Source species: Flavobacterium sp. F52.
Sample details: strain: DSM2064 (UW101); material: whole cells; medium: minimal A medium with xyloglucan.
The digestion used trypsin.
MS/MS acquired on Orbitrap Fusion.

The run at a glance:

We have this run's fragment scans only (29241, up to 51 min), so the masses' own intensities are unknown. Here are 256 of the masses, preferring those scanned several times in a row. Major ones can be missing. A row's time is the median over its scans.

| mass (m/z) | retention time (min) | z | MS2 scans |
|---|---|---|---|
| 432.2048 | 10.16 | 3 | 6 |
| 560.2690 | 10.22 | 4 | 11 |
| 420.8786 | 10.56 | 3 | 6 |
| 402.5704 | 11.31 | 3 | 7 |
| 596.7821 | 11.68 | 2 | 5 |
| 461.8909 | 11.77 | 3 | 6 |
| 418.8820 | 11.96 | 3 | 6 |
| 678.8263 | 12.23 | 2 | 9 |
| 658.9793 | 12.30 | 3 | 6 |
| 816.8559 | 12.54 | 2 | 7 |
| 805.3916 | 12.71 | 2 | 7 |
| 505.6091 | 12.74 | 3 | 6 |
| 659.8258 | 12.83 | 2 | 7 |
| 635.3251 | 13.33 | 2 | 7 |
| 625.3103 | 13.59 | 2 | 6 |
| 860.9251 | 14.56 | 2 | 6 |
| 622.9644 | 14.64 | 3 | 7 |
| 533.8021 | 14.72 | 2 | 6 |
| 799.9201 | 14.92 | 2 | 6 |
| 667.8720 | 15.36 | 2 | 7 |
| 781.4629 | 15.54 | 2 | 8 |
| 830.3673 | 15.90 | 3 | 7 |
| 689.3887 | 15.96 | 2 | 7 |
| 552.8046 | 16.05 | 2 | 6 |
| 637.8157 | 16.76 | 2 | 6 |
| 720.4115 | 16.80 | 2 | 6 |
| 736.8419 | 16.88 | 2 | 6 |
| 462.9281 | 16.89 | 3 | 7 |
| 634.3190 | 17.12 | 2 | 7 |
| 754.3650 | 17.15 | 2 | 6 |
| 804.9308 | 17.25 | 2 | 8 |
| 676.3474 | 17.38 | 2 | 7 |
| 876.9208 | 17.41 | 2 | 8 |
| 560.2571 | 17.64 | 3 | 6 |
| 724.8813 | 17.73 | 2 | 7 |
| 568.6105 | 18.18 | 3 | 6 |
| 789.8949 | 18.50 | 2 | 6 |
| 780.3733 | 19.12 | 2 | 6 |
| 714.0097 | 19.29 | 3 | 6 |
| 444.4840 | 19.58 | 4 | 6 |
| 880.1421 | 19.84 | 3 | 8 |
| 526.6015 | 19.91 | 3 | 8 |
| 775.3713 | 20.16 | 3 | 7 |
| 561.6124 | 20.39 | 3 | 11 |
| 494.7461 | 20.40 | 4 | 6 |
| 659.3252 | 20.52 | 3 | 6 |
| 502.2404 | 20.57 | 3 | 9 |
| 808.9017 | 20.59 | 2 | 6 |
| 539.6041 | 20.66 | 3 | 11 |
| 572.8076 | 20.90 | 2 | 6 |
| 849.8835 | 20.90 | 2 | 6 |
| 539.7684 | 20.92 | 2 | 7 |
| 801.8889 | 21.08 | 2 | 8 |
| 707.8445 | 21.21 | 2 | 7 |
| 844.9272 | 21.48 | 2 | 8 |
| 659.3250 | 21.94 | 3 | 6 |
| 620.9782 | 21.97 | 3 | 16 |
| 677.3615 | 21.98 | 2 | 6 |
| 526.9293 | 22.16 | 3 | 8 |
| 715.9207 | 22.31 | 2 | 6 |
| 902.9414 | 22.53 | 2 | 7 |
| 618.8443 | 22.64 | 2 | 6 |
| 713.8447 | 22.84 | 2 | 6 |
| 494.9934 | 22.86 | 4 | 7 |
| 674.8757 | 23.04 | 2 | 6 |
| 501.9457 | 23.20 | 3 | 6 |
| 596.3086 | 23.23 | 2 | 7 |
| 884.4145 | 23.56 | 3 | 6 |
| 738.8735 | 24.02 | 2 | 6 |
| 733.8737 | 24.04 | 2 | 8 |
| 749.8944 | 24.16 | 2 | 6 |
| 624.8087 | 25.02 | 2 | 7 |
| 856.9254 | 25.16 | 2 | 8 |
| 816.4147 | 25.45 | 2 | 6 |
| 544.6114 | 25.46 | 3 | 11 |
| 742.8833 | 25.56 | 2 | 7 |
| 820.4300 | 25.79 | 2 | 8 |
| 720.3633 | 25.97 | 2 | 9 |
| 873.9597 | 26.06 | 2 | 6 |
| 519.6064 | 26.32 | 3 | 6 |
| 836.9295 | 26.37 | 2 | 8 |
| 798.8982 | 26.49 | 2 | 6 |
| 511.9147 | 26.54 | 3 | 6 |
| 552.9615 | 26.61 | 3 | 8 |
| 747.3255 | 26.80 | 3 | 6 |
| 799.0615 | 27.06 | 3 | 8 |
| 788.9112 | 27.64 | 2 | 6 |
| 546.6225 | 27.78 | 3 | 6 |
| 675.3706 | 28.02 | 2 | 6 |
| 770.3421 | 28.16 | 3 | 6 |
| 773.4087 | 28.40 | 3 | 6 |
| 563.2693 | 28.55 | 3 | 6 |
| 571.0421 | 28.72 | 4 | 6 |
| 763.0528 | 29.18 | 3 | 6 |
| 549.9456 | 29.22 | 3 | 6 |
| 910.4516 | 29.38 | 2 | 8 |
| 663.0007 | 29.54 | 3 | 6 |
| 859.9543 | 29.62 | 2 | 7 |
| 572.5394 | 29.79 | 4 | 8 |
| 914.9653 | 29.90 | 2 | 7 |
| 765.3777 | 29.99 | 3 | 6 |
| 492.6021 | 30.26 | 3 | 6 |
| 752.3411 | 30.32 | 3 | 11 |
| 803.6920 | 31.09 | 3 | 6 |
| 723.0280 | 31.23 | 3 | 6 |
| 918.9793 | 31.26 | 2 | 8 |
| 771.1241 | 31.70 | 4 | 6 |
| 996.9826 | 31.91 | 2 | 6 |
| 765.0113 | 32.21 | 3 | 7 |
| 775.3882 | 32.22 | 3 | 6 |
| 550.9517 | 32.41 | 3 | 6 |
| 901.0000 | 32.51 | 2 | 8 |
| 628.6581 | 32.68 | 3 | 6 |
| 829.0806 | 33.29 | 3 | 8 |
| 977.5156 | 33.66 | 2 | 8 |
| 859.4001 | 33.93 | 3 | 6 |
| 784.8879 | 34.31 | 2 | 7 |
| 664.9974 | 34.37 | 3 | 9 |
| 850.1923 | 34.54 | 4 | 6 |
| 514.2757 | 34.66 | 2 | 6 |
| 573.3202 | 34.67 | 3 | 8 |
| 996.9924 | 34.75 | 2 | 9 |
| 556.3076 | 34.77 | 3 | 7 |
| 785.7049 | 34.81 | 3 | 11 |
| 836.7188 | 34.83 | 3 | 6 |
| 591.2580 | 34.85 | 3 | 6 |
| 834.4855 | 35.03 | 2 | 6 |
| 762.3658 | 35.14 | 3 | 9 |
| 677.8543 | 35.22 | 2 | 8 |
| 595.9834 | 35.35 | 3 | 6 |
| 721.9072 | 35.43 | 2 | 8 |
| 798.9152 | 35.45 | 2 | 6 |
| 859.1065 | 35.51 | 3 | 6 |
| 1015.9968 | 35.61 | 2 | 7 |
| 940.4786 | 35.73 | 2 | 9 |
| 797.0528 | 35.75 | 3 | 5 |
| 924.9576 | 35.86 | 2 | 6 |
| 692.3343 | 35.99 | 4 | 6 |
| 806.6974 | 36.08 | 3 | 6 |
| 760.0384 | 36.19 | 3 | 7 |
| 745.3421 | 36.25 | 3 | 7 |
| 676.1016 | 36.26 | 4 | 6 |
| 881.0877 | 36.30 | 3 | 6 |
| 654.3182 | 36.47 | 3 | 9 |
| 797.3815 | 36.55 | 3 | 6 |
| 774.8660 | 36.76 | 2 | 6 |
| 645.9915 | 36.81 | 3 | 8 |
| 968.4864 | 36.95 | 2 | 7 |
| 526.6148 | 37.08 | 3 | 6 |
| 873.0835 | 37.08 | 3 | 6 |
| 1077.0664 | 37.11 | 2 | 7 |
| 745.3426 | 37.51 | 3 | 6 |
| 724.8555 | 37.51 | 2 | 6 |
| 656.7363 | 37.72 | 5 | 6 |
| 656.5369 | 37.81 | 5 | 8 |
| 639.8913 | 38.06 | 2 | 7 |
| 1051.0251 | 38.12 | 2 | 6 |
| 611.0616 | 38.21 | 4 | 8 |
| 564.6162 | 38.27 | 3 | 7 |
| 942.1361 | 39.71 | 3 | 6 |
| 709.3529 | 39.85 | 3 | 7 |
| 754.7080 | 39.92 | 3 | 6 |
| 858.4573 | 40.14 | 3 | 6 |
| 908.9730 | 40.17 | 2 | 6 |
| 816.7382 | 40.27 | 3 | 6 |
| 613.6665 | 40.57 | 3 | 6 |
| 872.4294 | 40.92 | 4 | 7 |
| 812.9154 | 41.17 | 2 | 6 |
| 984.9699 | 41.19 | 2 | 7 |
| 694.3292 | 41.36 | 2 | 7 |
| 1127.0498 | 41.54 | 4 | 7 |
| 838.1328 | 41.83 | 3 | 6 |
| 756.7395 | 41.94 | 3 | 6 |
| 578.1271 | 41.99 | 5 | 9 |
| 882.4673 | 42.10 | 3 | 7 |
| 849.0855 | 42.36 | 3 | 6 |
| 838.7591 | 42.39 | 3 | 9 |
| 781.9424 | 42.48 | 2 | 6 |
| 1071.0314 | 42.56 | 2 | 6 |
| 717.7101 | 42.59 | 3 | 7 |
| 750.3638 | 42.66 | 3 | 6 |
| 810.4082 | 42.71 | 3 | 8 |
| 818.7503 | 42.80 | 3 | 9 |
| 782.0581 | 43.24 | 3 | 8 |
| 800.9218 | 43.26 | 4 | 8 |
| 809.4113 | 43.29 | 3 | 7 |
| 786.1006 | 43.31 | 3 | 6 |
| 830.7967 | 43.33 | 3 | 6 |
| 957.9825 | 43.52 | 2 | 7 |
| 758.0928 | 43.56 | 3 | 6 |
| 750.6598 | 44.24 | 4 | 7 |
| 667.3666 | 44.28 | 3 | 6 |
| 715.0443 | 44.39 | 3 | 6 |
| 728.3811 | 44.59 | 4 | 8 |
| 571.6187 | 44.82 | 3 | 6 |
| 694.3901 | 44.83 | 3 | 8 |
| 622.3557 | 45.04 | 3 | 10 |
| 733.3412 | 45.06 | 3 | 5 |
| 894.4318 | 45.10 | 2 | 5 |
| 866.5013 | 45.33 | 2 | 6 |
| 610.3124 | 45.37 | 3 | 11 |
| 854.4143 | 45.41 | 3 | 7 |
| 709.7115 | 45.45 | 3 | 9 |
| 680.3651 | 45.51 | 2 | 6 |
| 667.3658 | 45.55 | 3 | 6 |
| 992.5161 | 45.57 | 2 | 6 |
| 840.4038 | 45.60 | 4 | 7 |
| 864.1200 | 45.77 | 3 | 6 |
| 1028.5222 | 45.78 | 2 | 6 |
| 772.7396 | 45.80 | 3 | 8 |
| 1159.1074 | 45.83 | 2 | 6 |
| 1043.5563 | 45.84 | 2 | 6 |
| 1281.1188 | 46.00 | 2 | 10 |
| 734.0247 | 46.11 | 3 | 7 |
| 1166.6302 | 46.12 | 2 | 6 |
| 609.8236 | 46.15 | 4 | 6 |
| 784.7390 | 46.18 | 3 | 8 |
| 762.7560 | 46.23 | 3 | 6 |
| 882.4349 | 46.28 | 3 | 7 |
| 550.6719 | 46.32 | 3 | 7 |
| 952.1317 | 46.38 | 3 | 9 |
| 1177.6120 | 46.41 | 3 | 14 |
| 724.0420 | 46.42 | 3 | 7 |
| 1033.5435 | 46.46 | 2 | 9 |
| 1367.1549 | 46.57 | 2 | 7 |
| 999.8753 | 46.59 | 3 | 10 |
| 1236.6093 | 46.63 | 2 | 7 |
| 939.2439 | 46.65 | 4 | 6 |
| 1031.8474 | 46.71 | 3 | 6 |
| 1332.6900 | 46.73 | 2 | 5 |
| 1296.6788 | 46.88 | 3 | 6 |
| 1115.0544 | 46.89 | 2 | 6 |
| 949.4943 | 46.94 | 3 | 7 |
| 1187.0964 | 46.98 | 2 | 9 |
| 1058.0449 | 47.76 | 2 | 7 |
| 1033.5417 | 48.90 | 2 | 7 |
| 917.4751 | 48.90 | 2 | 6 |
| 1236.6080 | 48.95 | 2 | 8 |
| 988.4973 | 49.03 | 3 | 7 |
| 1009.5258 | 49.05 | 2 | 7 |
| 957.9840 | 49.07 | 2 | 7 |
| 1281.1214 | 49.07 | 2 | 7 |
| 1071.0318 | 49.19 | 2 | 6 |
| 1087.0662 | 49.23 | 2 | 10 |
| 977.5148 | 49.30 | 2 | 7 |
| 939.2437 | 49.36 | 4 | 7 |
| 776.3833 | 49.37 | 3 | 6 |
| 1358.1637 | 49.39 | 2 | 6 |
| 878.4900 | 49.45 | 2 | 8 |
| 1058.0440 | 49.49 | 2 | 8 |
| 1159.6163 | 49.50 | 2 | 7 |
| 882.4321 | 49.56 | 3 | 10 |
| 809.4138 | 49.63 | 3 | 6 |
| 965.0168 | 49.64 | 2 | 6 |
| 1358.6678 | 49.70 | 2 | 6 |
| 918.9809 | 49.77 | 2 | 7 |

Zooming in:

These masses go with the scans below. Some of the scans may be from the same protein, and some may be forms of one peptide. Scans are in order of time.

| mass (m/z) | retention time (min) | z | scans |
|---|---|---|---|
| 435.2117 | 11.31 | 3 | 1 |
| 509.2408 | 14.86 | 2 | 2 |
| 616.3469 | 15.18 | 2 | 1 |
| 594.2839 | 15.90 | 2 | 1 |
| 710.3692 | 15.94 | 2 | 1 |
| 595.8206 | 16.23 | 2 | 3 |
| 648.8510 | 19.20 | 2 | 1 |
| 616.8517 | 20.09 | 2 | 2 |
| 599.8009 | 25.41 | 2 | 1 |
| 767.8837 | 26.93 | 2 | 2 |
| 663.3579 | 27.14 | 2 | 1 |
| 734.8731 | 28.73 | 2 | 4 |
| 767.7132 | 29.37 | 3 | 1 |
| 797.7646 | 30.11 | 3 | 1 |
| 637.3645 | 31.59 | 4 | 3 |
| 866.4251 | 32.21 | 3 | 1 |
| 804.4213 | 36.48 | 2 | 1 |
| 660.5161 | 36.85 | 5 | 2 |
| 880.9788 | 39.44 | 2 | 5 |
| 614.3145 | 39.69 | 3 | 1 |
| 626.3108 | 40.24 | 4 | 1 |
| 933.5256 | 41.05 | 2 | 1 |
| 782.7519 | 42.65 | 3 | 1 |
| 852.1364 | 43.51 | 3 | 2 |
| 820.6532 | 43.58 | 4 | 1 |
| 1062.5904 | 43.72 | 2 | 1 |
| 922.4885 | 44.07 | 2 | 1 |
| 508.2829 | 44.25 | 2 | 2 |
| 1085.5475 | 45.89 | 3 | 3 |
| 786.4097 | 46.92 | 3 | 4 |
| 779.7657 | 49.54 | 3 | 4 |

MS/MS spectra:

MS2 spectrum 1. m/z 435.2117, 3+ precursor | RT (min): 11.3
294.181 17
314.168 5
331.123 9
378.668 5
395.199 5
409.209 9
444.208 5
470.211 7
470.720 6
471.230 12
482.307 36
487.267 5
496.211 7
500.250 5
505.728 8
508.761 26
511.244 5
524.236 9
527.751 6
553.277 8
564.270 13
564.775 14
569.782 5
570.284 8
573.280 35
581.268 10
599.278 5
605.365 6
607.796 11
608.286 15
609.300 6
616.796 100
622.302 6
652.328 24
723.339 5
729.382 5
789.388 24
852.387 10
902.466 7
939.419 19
Best match: ASENLHKDDFK (confidence 0.99)
Labelled peaks: 294.181 is y2 | 409.209 is y3 | 524.236 is y4 | 652.328 is y5 | 789.388 is y6 | 395.199 is y6 2+ | 902.466 is y7 | 508.761 is y8 2+ | 573.280 is y9 2+ | 616.796 is y10 2+ | 505.728 is b9 2+ | 500.250 is y8-NH3 2+ | 564.270 is y9-H2O 2+ | 564.775 is y9-NH3 2+ | 607.796 is y10-H2O 2+ | 608.286 is y10-NH3 2+ | 331.123 is SEN internal | 444.208 is SENL internal | 496.211 is HKDD internal

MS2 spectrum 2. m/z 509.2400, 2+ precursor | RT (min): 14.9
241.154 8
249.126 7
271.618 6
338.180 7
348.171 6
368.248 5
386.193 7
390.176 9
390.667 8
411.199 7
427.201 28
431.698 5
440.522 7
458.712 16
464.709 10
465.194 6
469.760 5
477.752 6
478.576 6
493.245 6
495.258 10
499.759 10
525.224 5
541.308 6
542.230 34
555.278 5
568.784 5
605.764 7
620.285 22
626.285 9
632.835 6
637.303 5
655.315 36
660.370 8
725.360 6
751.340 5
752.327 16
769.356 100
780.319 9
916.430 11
Best match: TFNIDHDR (confidence 0.99)
Labelled peaks: 427.201 is y3 | 542.230 is y4 | 271.618 is y4 2+ | 655.315 is y5 | 769.356 is y6 | 916.430 is y7 | 458.712 is y7 2+ | 249.126 is b2 | 637.303 is y5-H2O | 751.340 is y6-H2O | 752.327 is y6-NH3

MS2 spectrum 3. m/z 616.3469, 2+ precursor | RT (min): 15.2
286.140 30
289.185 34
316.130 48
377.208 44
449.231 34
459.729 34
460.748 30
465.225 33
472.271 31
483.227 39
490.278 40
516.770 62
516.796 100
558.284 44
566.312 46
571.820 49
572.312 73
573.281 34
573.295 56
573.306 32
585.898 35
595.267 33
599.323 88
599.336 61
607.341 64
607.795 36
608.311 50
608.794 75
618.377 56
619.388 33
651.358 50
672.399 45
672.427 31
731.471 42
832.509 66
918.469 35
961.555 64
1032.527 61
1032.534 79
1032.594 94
Best match: AQAETIKIETK (confidence 0.99)
Labelled peaks: 377.208 is y3 | 490.278 is y4 | 618.377 is y5 | 731.471 is y6 | 832.509 is y7 | 961.555 is y8 | 1032.594 is y9 | 516.796 is y9 2+ | 472.271 is y4-H2O | 571.820 is y10-H2O 2+ | 572.312 is y10-NH3 2+ | 483.227 is b5-H2O | 607.341 is prec-H2O 2+

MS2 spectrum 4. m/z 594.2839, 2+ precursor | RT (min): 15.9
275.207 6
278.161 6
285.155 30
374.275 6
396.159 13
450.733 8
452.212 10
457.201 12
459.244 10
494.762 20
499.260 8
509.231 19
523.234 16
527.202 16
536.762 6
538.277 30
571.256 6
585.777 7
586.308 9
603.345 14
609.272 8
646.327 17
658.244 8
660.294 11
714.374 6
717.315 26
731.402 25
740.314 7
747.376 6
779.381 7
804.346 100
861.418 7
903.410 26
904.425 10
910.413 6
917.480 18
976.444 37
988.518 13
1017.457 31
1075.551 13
Best match: GINVSGHNMMK (confidence 0.99)
Labelled peaks: 523.234 is y4 | 660.294 is y5 | 717.315 is y6 | 804.346 is y7 | 903.410 is y8 | 452.212 is y8 2+ | 1017.457 is y9 | 509.231 is y9 2+ | 285.155 is b3 | 779.381 is b8 | 910.413 is b9 | 585.777 is prec-NH3 2+ | 396.159 is SGHN internal
Probably co-isolated: LSAWQNDVKK (2+, m/z 594.82): 275.207 is y2 | 374.275 is y3 | 603.345 is y5 | 731.402 is y6 | 917.480 is y7 | 988.518 is y8 | 1075.551 is y9

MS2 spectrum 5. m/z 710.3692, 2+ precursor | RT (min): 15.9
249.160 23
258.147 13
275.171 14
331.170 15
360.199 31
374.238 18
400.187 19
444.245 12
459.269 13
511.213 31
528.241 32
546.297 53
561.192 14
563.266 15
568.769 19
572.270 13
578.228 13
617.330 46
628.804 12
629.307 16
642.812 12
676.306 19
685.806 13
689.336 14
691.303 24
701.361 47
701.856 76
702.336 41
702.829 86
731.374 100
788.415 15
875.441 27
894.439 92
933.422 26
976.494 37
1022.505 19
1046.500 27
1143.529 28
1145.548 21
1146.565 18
Best match: KSDITSGDELVQK (confidence 0.99)
Labelled peaks: 275.171 is y2 | 374.238 is y3 | 788.415 is y7 | 875.441 is y8 | 976.494 is y9 | 444.245 is b4 | 689.336 is b7 | 933.422 is b9 | 1046.500 is b10 | 258.147 is y2-NH3 | 628.804 is b12-NH3 2+ | 701.361 is prec-H2O 2+ | 701.856 is prec-NH3 2+ | 629.307 is b12-NH3 2+ isotope
Probably co-isolated: IGDNQYNASVANR (2+, m/z 711.34): 360.199 is y3 | 459.269 is y4 | 528.241 is b5 | 546.297 is y5 | 691.303 is b6 | 731.374 is y7 | 894.439 is y8 | 1022.505 is y9

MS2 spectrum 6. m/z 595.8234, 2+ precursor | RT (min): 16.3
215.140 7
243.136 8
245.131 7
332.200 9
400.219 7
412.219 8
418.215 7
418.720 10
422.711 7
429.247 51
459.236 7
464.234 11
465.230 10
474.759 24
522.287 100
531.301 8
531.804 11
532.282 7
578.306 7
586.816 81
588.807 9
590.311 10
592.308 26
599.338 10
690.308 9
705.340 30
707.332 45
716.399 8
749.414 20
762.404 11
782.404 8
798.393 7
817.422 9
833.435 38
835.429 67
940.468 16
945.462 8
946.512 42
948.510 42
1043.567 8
Best match: FPLKDENTVK (confidence 0.99)
Labelled peaks: 590.311 is y5 | 705.340 is y6 | 833.435 is y7 | 946.512 is y8 | 1043.567 is y9 | 522.287 is y9 2+ | 422.711 is b7 2+ | 945.462 is b8 | 464.234 is b8-H2O 2+ | 586.816 is prec-H2O 2+

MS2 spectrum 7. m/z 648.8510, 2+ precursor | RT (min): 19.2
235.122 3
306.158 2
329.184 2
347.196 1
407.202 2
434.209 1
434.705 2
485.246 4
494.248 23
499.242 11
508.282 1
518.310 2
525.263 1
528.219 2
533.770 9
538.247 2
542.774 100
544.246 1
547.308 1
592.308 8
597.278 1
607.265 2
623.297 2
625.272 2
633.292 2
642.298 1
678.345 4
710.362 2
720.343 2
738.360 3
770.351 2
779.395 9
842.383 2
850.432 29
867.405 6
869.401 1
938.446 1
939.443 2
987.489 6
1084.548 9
Best match: IVPHATMSIEAK (confidence 0.70); LVPHATMSIEAK (confidence 0.30)
Labelled peaks (best match): 347.196 is y3 | 547.308 is y5 | 678.345 is y6 | 779.395 is y7 | 850.432 is y8 | 987.489 is y9 | 494.248 is y9 2+ | 1084.548 is y10 | 542.774 is y10 2+ | 592.308 is y11 2+ | 518.310 is b5 | 329.184 is y3-H2O | 485.246 is y9-H2O 2+ | 533.770 is y10-H2O 2+ | 407.202 is PHAT internal | 538.247 is PHATM internal | 625.272 is PHATMS internal

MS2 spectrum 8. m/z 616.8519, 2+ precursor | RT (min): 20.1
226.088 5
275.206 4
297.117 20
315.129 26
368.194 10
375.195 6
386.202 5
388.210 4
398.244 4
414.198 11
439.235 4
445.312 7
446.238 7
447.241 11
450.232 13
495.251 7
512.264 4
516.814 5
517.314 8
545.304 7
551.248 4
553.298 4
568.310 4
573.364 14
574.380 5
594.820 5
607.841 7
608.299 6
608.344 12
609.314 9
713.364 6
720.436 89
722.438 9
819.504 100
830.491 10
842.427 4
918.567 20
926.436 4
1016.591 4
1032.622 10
Best match: EANVVFQAVKK (confidence 0.99)
Labelled peaks: 275.206 is y2 | 445.312 is y4 | 573.364 is y5 | 720.436 is y6 | 819.504 is y7 | 918.567 is y8 | 1032.622 is y9 | 516.814 is y9 2+ | 315.129 is b3 | 414.198 is b4 | 297.117 is b3-H2O | 495.251 is b5-H2O | 386.202 is a4 | 607.841 is prec-H2O 2+ | 608.344 is prec-NH3 2+ | 446.238 is VFQA internal

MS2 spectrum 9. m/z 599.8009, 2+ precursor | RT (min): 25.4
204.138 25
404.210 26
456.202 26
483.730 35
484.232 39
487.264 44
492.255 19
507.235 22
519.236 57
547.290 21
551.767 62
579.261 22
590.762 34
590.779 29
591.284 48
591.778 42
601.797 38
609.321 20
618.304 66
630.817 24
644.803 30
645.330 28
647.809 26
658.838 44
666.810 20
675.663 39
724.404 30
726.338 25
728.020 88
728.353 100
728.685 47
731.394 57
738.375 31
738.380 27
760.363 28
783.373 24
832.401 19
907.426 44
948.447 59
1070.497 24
Best match: KYFDASPWGK (confidence 0.90)
Labelled peaks: 487.264 is y4 | 645.330 is y6 | 760.363 is y7 | 907.426 is y8 | 1070.497 is y9 | 591.284 is prec-NH3 2+

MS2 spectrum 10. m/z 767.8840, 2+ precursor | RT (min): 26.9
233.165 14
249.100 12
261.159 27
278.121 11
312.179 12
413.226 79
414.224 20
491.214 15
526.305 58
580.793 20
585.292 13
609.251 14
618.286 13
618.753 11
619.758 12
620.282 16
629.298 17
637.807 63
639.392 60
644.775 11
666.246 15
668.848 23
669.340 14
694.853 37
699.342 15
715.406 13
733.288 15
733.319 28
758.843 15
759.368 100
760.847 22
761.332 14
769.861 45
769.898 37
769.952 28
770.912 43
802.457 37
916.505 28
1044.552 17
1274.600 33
Best match: FIDDQNYIITHR (confidence 0.99)
Labelled peaks: 312.179 is y2 | 413.226 is y3 | 526.305 is y4 | 639.392 is y5 | 802.457 is y6 | 916.505 is y7 | 1044.552 is y8 | 1274.600 is y10 | 637.807 is y10 2+ | 261.159 is b2 | 491.214 is b4 | 733.319 is b6 | 629.298 is y10-NH3 2+ | 233.165 is a2 | 759.368 is prec-NH3 2+

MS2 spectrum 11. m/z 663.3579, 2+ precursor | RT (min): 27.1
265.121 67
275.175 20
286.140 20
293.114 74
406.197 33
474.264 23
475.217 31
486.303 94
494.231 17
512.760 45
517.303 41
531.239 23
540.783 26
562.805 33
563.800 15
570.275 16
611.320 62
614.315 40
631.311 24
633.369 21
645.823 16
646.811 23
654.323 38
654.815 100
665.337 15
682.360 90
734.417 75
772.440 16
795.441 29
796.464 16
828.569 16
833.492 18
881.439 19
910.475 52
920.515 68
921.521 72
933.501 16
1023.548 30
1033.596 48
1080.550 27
Best match: YELSVTFPNKK (confidence 0.99)
Labelled peaks: 486.303 is y4 | 633.369 is y5 | 734.417 is y6 | 833.492 is y7 | 920.515 is y8 | 1033.596 is y9 | 517.303 is y9 2+ | 293.114 is b2 | 406.197 is b3 | 475.217 is b4-H2O | 265.121 is a2 | 921.521 is y8 isotope

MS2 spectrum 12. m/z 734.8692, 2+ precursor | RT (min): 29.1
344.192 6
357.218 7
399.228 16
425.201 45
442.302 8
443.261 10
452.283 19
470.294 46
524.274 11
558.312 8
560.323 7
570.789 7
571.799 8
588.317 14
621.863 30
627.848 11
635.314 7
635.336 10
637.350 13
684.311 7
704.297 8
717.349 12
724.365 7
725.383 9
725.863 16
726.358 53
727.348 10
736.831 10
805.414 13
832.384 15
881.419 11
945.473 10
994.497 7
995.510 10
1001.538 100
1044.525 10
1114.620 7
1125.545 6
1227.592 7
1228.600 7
Best match: KNTMIEDIVYDK (confidence 0.99)
Labelled peaks: 425.201 is y3 | 524.274 is y4 | 637.350 is y5 | 881.419 is y7 | 994.497 is y8 | 1125.545 is y9 | 344.192 is b3 | 588.317 is b5 | 717.349 is b6 | 832.384 is b7 | 945.473 is b8 | 1044.525 is b9 | 560.323 is a5 | 725.863 is prec-H2O 2+ | 726.358 is prec-NH3 2+

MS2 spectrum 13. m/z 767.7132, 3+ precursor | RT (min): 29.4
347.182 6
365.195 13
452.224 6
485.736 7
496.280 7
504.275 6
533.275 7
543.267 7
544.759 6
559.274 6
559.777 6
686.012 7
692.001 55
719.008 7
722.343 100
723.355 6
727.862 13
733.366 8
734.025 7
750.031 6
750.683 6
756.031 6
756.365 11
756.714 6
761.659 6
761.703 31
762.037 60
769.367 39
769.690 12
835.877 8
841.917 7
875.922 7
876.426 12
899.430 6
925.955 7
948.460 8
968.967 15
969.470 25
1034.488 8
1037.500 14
Best match: unassigned

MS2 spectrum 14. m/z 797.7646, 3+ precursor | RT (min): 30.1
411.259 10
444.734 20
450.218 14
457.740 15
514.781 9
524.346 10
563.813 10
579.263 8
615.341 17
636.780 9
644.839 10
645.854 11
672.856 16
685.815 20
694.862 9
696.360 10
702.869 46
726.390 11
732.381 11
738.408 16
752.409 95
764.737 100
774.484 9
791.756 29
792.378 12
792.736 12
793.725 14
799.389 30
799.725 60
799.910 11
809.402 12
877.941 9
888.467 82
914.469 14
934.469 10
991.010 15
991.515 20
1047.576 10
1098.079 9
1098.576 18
Best match: VPTLIIHGTDDKNVPIEVSSEK (confidence 0.99)
Labelled peaks: 450.218 is y4 | 888.467 is y8 | 444.734 is y8 2+ | 615.341 is y11 2+ | 672.856 is y12 2+ | 809.402 is y15 2+ | 877.941 is y16 2+ | 934.469 is y17 2+ | 991.010 is y18 2+ | 1098.079 is y20 2+ | 764.737 is y21 3+ | 411.259 is b4 | 524.346 is b5 | 774.484 is b7 | 1047.576 is b10 | 645.854 is b12 2+ | 702.869 is b13 2+ | 752.409 is b14 2+ | 791.756 is prec-H2O 3+ | 991.515 is y18 2+ isotope | 1098.576 is y20 2+ isotope

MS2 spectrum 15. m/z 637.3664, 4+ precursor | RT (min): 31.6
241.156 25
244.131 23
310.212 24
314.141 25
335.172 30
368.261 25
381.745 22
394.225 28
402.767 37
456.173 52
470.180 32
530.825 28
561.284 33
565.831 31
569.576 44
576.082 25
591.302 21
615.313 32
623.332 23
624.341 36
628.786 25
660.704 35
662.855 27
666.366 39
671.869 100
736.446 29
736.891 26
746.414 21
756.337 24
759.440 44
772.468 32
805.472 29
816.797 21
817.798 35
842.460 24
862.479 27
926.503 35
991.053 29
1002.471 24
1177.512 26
Best match: VTAPVVKPAVIEPITEIKEENAAK (confidence 0.60)
Labelled peaks: 623.332 is y11 2+ | 671.869 is y12 2+ | 842.460 is y15 2+ | 926.503 is y17 2+ | 660.704 is y18 3+ | 569.576 is y21 4+ | 662.855 is y12-H2O 2+

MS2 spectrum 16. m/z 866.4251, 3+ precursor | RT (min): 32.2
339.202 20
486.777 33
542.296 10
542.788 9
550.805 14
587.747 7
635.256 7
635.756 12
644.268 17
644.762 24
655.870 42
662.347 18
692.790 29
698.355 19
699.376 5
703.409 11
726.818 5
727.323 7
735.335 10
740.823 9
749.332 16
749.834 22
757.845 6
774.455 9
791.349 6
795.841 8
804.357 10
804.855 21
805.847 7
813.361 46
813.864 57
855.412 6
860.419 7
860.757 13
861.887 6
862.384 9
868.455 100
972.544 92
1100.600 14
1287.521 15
Best match: RSSSFYEDNSNPLQPTATISNLR (confidence 0.90)
Labelled peaks: 703.409 is y6 | 972.544 is y9 | 486.777 is y9 2+ | 1100.600 is y10 | 550.805 is y10 2+ | 655.870 is y12 2+ | 1287.521 is b11 | 644.268 is b11 2+ | 692.790 is b12 2+ | 749.332 is b13 2+ | 813.361 is b14 2+ | 861.887 is b15 2+ | 542.296 is y10-NH3 2+ | 635.256 is b11-H2O 2+ | 635.756 is b11-NH3 2+ | 740.823 is b13-NH3 2+ | 804.357 is b14-H2O 2+ | 804.855 is b14-NH3 2+ | 860.419 is prec-H2O 3+ | 339.202 is PLQ internal | 749.834 is b13 2+ isotope | 813.864 is b14 2+ isotope | 860.757 is prec-H2O 3+ isotope | 862.384 is b15 2+ isotope

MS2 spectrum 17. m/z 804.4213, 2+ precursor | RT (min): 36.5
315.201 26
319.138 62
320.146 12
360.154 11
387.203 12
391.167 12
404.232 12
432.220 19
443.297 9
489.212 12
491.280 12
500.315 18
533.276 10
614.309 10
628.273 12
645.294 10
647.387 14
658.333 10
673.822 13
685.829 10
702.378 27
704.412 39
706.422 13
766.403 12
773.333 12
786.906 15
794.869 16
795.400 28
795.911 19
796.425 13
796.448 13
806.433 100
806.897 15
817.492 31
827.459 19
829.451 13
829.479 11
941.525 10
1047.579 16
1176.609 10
Best match: GFNIETELGFGKPAK (confidence 0.99)
Labelled peaks: 315.201 is y3 | 443.297 is y4 | 500.315 is y5 | 647.387 is y6 | 704.412 is y7 | 817.492 is y8 | 1047.579 is y10 | 1176.609 is y11 | 702.378 is y13 2+ | 319.138 is b3 | 432.220 is b4 | 645.294 is b6-NH3 | 773.333 is b7-H2O | 795.911 is prec-NH3 2+

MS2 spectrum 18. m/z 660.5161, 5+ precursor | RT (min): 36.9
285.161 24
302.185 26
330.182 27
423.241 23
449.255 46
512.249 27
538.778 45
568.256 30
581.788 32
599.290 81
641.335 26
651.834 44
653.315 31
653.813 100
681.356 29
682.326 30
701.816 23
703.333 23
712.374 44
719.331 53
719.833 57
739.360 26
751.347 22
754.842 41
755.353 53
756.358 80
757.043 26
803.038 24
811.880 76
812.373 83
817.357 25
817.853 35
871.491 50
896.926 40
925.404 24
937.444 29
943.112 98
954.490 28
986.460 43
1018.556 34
Best match: EITEGSIFHVETYGLNAMGSHANQLSAHER (confidence 0.90)
Labelled peaks: 512.249 is y4 | 599.290 is y5 | 712.374 is y6 | 954.490 is y8 | 581.788 is y10 2+ | 653.813 is y12 2+ | 719.331 is y13 2+ | 754.842 is y14 2+ | 811.880 is y15 2+ | 896.926 is y17 2+ | 937.444 is y8-NH3 | 719.833 is y13 2+ isotope

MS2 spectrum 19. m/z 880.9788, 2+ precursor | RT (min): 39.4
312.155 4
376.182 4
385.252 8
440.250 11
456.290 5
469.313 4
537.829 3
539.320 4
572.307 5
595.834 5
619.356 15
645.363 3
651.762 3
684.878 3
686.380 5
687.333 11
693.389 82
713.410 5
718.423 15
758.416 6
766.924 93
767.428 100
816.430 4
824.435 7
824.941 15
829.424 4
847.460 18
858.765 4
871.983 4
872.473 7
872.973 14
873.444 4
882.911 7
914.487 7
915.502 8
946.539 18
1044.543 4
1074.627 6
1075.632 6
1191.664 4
Best match: LDFPVDKVEVYAPIR (confidence 0.99)
Labelled peaks: 385.252 is y3 | 456.290 is y4 | 619.356 is y5 | 718.423 is y6 | 847.460 is y7 | 946.539 is y8 | 1074.627 is y9 | 693.389 is y12 2+ | 766.924 is y13 2+ | 824.435 is y14 2+ | 376.182 is b3 | 572.307 is b5 | 687.333 is b6 | 914.487 is b8 | 684.878 is y12-NH3 2+ | 758.416 is y13-NH3 2+ | 871.983 is prec-H2O 2+ | 872.473 is prec-NH3 2+ | 312.155 is PVD internal | 440.250 is PVDK internal | 539.320 is PVDKV internal | 767.428 is y13 2+ isotope | 872.973 is prec-NH3 2+ isotope | 1075.632 is y9 isotope

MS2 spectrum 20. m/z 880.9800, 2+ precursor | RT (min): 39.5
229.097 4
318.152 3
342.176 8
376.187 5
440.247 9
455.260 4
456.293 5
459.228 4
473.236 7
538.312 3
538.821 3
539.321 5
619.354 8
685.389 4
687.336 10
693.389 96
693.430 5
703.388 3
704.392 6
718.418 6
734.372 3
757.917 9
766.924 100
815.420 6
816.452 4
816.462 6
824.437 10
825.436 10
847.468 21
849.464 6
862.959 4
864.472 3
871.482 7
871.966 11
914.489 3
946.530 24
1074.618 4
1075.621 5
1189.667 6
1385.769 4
The same precursor as scan 19 and at about the same time. Shared peaks include that scan's y5, y6, y7, y8, y9, y12 2+, y13 2+ and y14 2+.
Best match: LDFPVDKVEVYAPIR (confidence 0.99)
Labelled peaks: 456.293 is y4 | 619.354 is y5 | 718.418 is y6 | 847.468 is y7 | 946.530 is y8 | 1074.618 is y9 | 1189.667 is y10 | 1385.769 is y12 | 693.389 is y12 2+ | 766.924 is y13 2+ | 824.437 is y14 2+ | 376.187 is b3 | 473.236 is b4 | 687.336 is b6 | 815.420 is b7 | 914.489 is b8 | 757.917 is y13-H2O 2+ | 871.966 is prec-H2O 2+ | 440.247 is PVDK internal | 1075.621 is y9 isotope

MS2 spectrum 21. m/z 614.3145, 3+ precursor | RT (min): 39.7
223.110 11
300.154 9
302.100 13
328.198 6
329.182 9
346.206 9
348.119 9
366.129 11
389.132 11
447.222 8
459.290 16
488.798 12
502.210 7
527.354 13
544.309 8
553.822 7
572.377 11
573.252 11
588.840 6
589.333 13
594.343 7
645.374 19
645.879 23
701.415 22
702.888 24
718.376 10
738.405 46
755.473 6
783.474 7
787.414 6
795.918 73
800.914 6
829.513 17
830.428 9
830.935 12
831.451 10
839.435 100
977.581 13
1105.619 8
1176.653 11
Best match: YSDADLAEFKEIIQAK (confidence 0.99)
Labelled peaks: 346.206 is y3 | 459.290 is y4 | 572.377 is y5 | 701.415 is y6 | 829.513 is y7 | 488.798 is y8 2+ | 1105.619 is y9 | 1176.653 is y10 | 645.374 is y11 2+ | 702.888 is y12 2+ | 738.405 is y13 2+ | 795.918 is y14 2+ | 839.435 is y15 2+ | 366.129 is b3 | 328.198 is y3-H2O | 329.182 is y3-NH3 | 544.309 is y9-H2O 2+ | 787.414 is y14-NH3 2+ | 830.428 is y15-H2O 2+ | 348.119 is b3-H2O | 223.110 is a2 | 300.154 is ADL internal | 302.100 is DAD internal | 389.132 is SDAD internal | 645.879 is y11 2+ isotope | 830.935 is y15-H2O 2+ isotope

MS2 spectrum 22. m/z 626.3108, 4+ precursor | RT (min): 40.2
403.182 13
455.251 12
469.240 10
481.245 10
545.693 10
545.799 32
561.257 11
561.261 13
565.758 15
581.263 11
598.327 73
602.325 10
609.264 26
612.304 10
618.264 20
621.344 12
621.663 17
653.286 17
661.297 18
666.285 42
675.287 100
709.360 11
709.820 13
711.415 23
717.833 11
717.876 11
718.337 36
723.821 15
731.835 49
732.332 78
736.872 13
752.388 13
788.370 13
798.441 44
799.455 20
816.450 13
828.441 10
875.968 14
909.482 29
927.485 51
Best match: KEDNEHFTFSNLIESIGGHSIK (confidence 0.90)
Labelled peaks: 598.327 is y6 | 711.415 is y7 | 798.441 is y8 | 927.485 is y9 | 618.264 is b10 2+ | 675.287 is b11 2+ | 731.835 is b12 2+ | 788.370 is b13 2+ | 609.264 is b10-H2O 2+ | 666.285 is b11-H2O 2+ | 732.332 is b12 2+ isotope

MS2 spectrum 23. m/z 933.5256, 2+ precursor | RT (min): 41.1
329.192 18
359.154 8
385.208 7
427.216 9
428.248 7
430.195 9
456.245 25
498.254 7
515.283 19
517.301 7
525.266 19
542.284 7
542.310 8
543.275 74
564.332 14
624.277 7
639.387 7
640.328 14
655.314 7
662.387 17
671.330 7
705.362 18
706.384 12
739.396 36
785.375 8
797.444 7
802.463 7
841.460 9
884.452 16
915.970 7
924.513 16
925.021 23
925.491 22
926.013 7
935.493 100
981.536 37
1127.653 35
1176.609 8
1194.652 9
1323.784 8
Best match: AIAEASPVPVILYNVPGR (confidence 0.99)
Labelled peaks: 329.192 is y3 | 542.310 is y5 | 705.362 is y6 | 1127.653 is y10 | 564.332 is y10 2+ | 1323.784 is y12 | 662.387 is y12 2+ | 841.460 is y16 2+ | 385.208 is b4 | 456.245 is b5 | 543.275 is b6 | 640.328 is b7 | 739.396 is b8 | 797.444 is y15-NH3 2+ | 525.266 is b6-H2O | 428.248 is a5 | 515.283 is a6 | 924.513 is prec-H2O 2+ | 925.021 is prec-NH3 2+ | 359.154 is AEAS internal
Probably co-isolated: VSAIDNANVPFINSLYK (2+, m/z 932.99): 671.330 is b7 | 785.375 is b8 | 981.536 is y8 | 1194.652 is y10

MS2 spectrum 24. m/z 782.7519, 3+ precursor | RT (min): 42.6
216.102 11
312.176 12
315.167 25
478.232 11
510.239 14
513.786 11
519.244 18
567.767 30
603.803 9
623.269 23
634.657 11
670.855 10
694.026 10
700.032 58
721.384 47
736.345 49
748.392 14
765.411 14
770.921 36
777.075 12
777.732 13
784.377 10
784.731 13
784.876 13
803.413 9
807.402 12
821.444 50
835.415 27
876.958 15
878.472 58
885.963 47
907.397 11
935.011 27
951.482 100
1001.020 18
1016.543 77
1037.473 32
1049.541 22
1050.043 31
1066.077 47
Best match: SQVYILNAFTKDDLEALLHR (confidence 0.90)
Labelled peaks: 312.176 is y2 | 878.472 is y15 2+ | 935.011 is y16 2+ | 1016.543 is y17 2+ | 1066.077 is y18 2+ | 216.102 is b2 | 315.167 is b3 | 478.232 is b4 | 777.075 is prec-NH3 3+

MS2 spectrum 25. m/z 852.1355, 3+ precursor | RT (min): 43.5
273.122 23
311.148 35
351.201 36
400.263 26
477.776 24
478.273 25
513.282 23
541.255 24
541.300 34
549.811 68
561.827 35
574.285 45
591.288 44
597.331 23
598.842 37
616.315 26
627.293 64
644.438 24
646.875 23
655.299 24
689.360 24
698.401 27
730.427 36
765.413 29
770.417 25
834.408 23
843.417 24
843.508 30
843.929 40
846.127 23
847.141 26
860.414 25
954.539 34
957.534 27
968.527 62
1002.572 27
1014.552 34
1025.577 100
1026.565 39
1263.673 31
Best match: RLDYPALVAPPVTFGDITEVPKR (confidence 0.60)
Labelled peaks: 400.263 is y3 | 957.534 is y8 | 1014.552 is y9 | 597.331 is b11 2+ | 646.875 is b12 2+ | 846.127 is prec-H2O 3+

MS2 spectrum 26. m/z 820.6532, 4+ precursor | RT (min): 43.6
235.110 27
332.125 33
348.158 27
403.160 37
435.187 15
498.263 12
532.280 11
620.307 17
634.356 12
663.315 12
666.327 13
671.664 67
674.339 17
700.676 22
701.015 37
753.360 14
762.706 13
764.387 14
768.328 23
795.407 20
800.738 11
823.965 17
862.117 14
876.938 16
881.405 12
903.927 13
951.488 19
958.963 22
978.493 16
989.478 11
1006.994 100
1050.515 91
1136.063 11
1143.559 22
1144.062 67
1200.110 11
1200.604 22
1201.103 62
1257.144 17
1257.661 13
Best match: DFSAFEAILSVSPYYNKPTQEGIYQHFK (confidence 0.90)
Labelled peaks: 674.339 is y11 2+ | 795.407 is y13 2+ | 876.938 is y14 2+ | 1006.994 is y16 2+ | 671.664 is y16 3+ | 1050.515 is y17 2+ | 700.676 is y17 3+ | 1143.559 is y19 2+ | 762.706 is y19 3+ | 1200.110 is y20 2+ | 768.328 is b7 | 881.405 is b8 | 332.125 is b3-H2O | 403.160 is b4-H2O | 235.110 is a2 | 348.158 is AFE internal | 435.187 is SAFE internal | 666.327 is PYYNK internal | 701.015 is y17 3+ isotope | 1200.604 is y20 2+ isotope | 1201.103 is y20 2+ 2nd isotope

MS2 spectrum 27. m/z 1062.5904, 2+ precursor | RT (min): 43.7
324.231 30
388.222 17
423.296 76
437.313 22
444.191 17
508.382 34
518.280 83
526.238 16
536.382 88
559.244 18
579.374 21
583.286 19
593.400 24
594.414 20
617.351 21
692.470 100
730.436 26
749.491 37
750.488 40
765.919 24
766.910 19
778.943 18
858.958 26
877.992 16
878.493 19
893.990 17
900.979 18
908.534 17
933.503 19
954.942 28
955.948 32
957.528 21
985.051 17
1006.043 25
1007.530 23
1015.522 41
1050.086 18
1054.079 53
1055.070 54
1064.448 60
Best match: LPLVLGVGGNNTMQIVEELK (confidence 0.99)
Labelled peaks: 518.280 is y4 | 617.351 is y5 | 730.436 is y6 | 900.979 is y17 2+ | 957.528 is y18 2+ | 1006.043 is y19 2+ | 324.231 is b3 | 423.296 is b4 | 536.382 is b5 | 593.400 is b6 | 692.470 is b7 | 749.491 is b8 | 508.382 is a5 | 1054.079 is prec-NH3 2+

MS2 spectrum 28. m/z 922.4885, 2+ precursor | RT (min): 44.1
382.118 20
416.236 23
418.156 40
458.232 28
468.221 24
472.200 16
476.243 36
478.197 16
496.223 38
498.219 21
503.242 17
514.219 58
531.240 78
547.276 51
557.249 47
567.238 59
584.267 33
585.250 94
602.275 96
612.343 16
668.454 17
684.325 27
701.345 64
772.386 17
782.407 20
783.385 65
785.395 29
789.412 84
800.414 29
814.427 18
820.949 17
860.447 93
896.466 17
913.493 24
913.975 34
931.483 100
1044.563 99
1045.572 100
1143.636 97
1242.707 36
Best match: STDNLAVVLAAELAAGGGSK (confidence 0.99)
Labelled peaks: 476.243 is y6 | 547.276 is y7 | 789.412 is y9 | 860.447 is y10 | 931.483 is y11 | 1044.563 is y12 | 1143.636 is y13 | 1242.707 is y14 | 418.156 is b4 | 531.240 is b5 | 602.275 is b6 | 701.345 is b7 | 800.414 is b8 | 913.493 is b9 | 458.232 is y6-H2O | 772.386 is y9-NH3 | 514.219 is b5-NH3 | 584.267 is b6-H2O | 585.250 is b6-NH3 | 684.325 is b7-NH3 | 782.407 is b8-H2O | 783.385 is b8-NH3 | 896.466 is b9-NH3 | 503.242 is a5 | 913.975 is prec-NH3 2+ | 1045.572 is y12 isotope

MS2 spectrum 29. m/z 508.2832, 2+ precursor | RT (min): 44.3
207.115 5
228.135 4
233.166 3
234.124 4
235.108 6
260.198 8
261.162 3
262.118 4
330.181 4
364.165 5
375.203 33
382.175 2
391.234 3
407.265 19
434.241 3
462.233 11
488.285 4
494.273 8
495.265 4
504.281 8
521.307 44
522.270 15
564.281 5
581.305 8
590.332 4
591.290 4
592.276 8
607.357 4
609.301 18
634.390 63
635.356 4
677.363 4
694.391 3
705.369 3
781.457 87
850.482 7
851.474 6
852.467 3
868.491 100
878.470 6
Best match: FSFLNFLK (confidence 0.99)
Labelled peaks: 260.198 is y2 | 407.265 is y3 | 521.307 is y4 | 261.162 is y4 2+ | 634.390 is y5 | 781.457 is y6 | 391.234 is y6 2+ | 868.491 is y7 | 235.108 is b2 | 382.175 is b3 | 495.265 is b4 | 609.301 is b5 | 504.281 is y4-NH3 | 850.482 is y7-H2O | 851.474 is y7-NH3 | 364.165 is b3-H2O | 591.290 is b5-H2O | 592.276 is b5-NH3 | 207.115 is a2 | 581.305 is a5 | 228.135 is LN internal | 234.124 is NF-CO internal | 262.118 is NF internal | 375.203 is FLN internal | 462.233 is SFLN internal | 488.285 is LNFL internal | 522.270 is FLNF internal

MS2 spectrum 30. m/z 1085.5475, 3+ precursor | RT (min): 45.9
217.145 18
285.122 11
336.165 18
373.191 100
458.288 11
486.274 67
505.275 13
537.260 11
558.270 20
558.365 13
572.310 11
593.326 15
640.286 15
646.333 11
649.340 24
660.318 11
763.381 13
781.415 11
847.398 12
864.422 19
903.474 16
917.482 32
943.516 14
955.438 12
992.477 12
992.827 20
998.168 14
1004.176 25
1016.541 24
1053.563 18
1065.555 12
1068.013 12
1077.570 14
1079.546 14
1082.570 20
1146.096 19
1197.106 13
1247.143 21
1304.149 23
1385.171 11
Best match: MIQIYNTTEEINTAAADLFTAAAQDAIAKR (confidence 0.90)
Labelled peaks: 558.365 is y5 | 943.516 is y9 | 781.415 is y15 2+ | 1016.541 is y20 2+ | 1385.171 is y26 2+ | 1004.176 is y28 3+ | 373.191 is b3 | 486.274 is b4 | 649.340 is b5 | 763.381 is b6 | 864.422 is b7 | 847.398 is b7-NH3 | 1079.546 is prec-H2O 3+

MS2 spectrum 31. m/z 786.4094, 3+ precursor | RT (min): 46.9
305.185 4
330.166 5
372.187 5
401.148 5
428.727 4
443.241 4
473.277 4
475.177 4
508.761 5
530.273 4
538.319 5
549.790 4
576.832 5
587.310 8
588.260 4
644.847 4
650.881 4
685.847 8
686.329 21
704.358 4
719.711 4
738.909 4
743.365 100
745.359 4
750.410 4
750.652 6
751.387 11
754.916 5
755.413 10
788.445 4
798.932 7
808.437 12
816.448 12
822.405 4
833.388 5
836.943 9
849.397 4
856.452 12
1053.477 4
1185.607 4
Best match: NTEELVYPLLSEIIPDLDQR (confidence 0.90)
Labelled peaks: 743.365 is y6 | 372.187 is y6 2+ | 856.452 is y7 | 428.727 is y7 2+ | 549.790 is y9 2+ | 1185.607 is y10 | 754.916 is y13 2+ | 686.329 is b6 | 849.397 is b7 | 330.166 is LSE internal | 473.277 is LVYP internal

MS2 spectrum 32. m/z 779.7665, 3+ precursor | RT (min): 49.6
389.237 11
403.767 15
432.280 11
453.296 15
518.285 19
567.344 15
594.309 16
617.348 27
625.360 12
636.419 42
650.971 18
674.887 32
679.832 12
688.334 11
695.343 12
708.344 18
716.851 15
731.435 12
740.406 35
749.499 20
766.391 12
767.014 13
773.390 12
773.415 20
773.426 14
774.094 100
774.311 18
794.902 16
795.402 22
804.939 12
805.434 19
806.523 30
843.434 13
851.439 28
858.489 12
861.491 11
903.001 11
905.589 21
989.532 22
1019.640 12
Compared with scan 27, the neutral mass is about 213.11 Da heavier. Recurring here: scan 27's y4 and y5. Moved by the same mass: that scan's b4 to 636.419 (b6 here), b5 to 749.499 (b7 here), b6 to 806.523 (b8 here), b7 to 905.589 (b9 here).
Best match: GRLPLVLGVGGNNTMQIVEELK (confidence 0.99)
Labelled peaks: 389.237 is y3 | 518.285 is y4 | 617.348 is y5 | 858.489 is y7 | 989.532 is y8 | 716.851 is y13 2+ | 766.391 is y14 2+ | 794.902 is y15 2+ | 851.439 is y16 2+ | 636.419 is b6 | 749.499 is b7 | 806.523 is b8 | 403.767 is b8 2+ | 905.589 is b9 | 453.296 is b9 2+ | 1019.640 is b11 | 567.344 is b12 2+ | 674.887 is b14 2+ | 740.406 is b15 2+ | 594.309 is y10-NH3 2+ | 679.832 is y12-NH3 2+ | 708.344 is y13-NH3 2+ | 774.094 is prec-NH3 3+ | 795.402 is y15 2+ isotope

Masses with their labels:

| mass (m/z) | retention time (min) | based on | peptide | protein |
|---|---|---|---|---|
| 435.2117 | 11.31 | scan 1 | ASENLHKDDFK | - |
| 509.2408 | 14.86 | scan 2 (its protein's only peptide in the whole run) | TFNIDHDR | Glucosylceramidase (A0ABY0L7A4) (rests on one peptide) |
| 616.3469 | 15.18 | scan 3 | AQAETIKIETK | - |
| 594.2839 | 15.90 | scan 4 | GINVSGHNMMK | DUF1697 domain containing protein (A0A444VTE7) |
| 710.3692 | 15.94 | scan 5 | KSDITSGDELVQK | - |
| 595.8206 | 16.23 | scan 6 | FPLKDENTVK | - |
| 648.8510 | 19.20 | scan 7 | IVPHATMSIEAK (I or L uncertain) | yocK |
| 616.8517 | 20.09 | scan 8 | EANVVFQAVKK | - |
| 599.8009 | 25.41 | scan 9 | KYFDASPWGK | Predicted O-methyltransferase YrrM (A0ABY0M3P2) |
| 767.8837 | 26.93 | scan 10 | FIDDQNYIITHR | - |
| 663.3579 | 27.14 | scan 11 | YELSVTFPNKK | - |
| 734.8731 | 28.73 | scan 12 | KNTMIEDIVYDK | - |
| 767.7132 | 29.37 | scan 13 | unassigned | - |
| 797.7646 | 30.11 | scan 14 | VPTLIIHGTDDKNVPIEVSSEK | - |
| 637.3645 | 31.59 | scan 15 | VTAPVVKPAVIEPITEIKEENAAK (uncertain) | - |
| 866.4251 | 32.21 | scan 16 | RSSSFYEDNSNPLQPTATISNLR | - |
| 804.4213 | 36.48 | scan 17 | GFNIETELGFGKPAK | - |
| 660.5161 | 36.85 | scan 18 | EITEGSIFHVETYGLNAMGSHANQLSAHER | Quinol:cytochrome c oxidoreductase monoheme cytochrome subunit (A0ABY0L541) |
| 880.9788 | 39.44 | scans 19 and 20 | LDFPVDKVEVYAPIR | - |
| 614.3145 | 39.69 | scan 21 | YSDADLAEFKEIIQAK | yocK |
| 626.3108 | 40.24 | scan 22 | KEDNEHFTFSNLIESIGGHSIK | - |
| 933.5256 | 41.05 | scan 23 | AIAEASPVPVILYNVPGR | dapA |
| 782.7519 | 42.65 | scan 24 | SQVYILNAFTKDDLEALLHR | - |
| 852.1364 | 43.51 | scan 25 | RLDYPALVAPPVTFGDITEVPKR (uncertain) | Starch-binding associating with outer membrane (A0ABY0LZJ9), if the peptide is right |
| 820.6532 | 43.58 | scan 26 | DFSAFEAILSVSPYYNKPTQEGIYQHFK | dapA |
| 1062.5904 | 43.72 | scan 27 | LPLVLGVGGNNTMQIVEELK | dapA |
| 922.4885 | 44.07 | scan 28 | STDNLAVVLAAELAAGGGSK | - |
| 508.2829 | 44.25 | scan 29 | FSFLNFLK | - |
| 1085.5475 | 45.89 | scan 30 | MIQIYNTTEEINTAAADLFTAAAQDAIAKR | - |
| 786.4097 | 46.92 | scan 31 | NTEELVYPLLSEIIPDLDQR | - |
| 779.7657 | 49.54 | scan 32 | GRLPLVLGVGGNNTMQIVEELK | dapA |

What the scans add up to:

- Scans 7 and 21: 2 peptides of DnaK suppressor protein (yocK, A0A1G5CMW6, Flavobacterium anhuiense). These scans cover residues 8-23 and 111-122 of its 126 residues.
- Scans 23, 26, 27 and 32: 4 peptides of 4-hydroxy-tetrahydrodipicolinate synthase (dapA, A0A444VSP4, Flavobacterium anhuiense). These scans cover residues 71-92 and 95-140 of its 293 residues.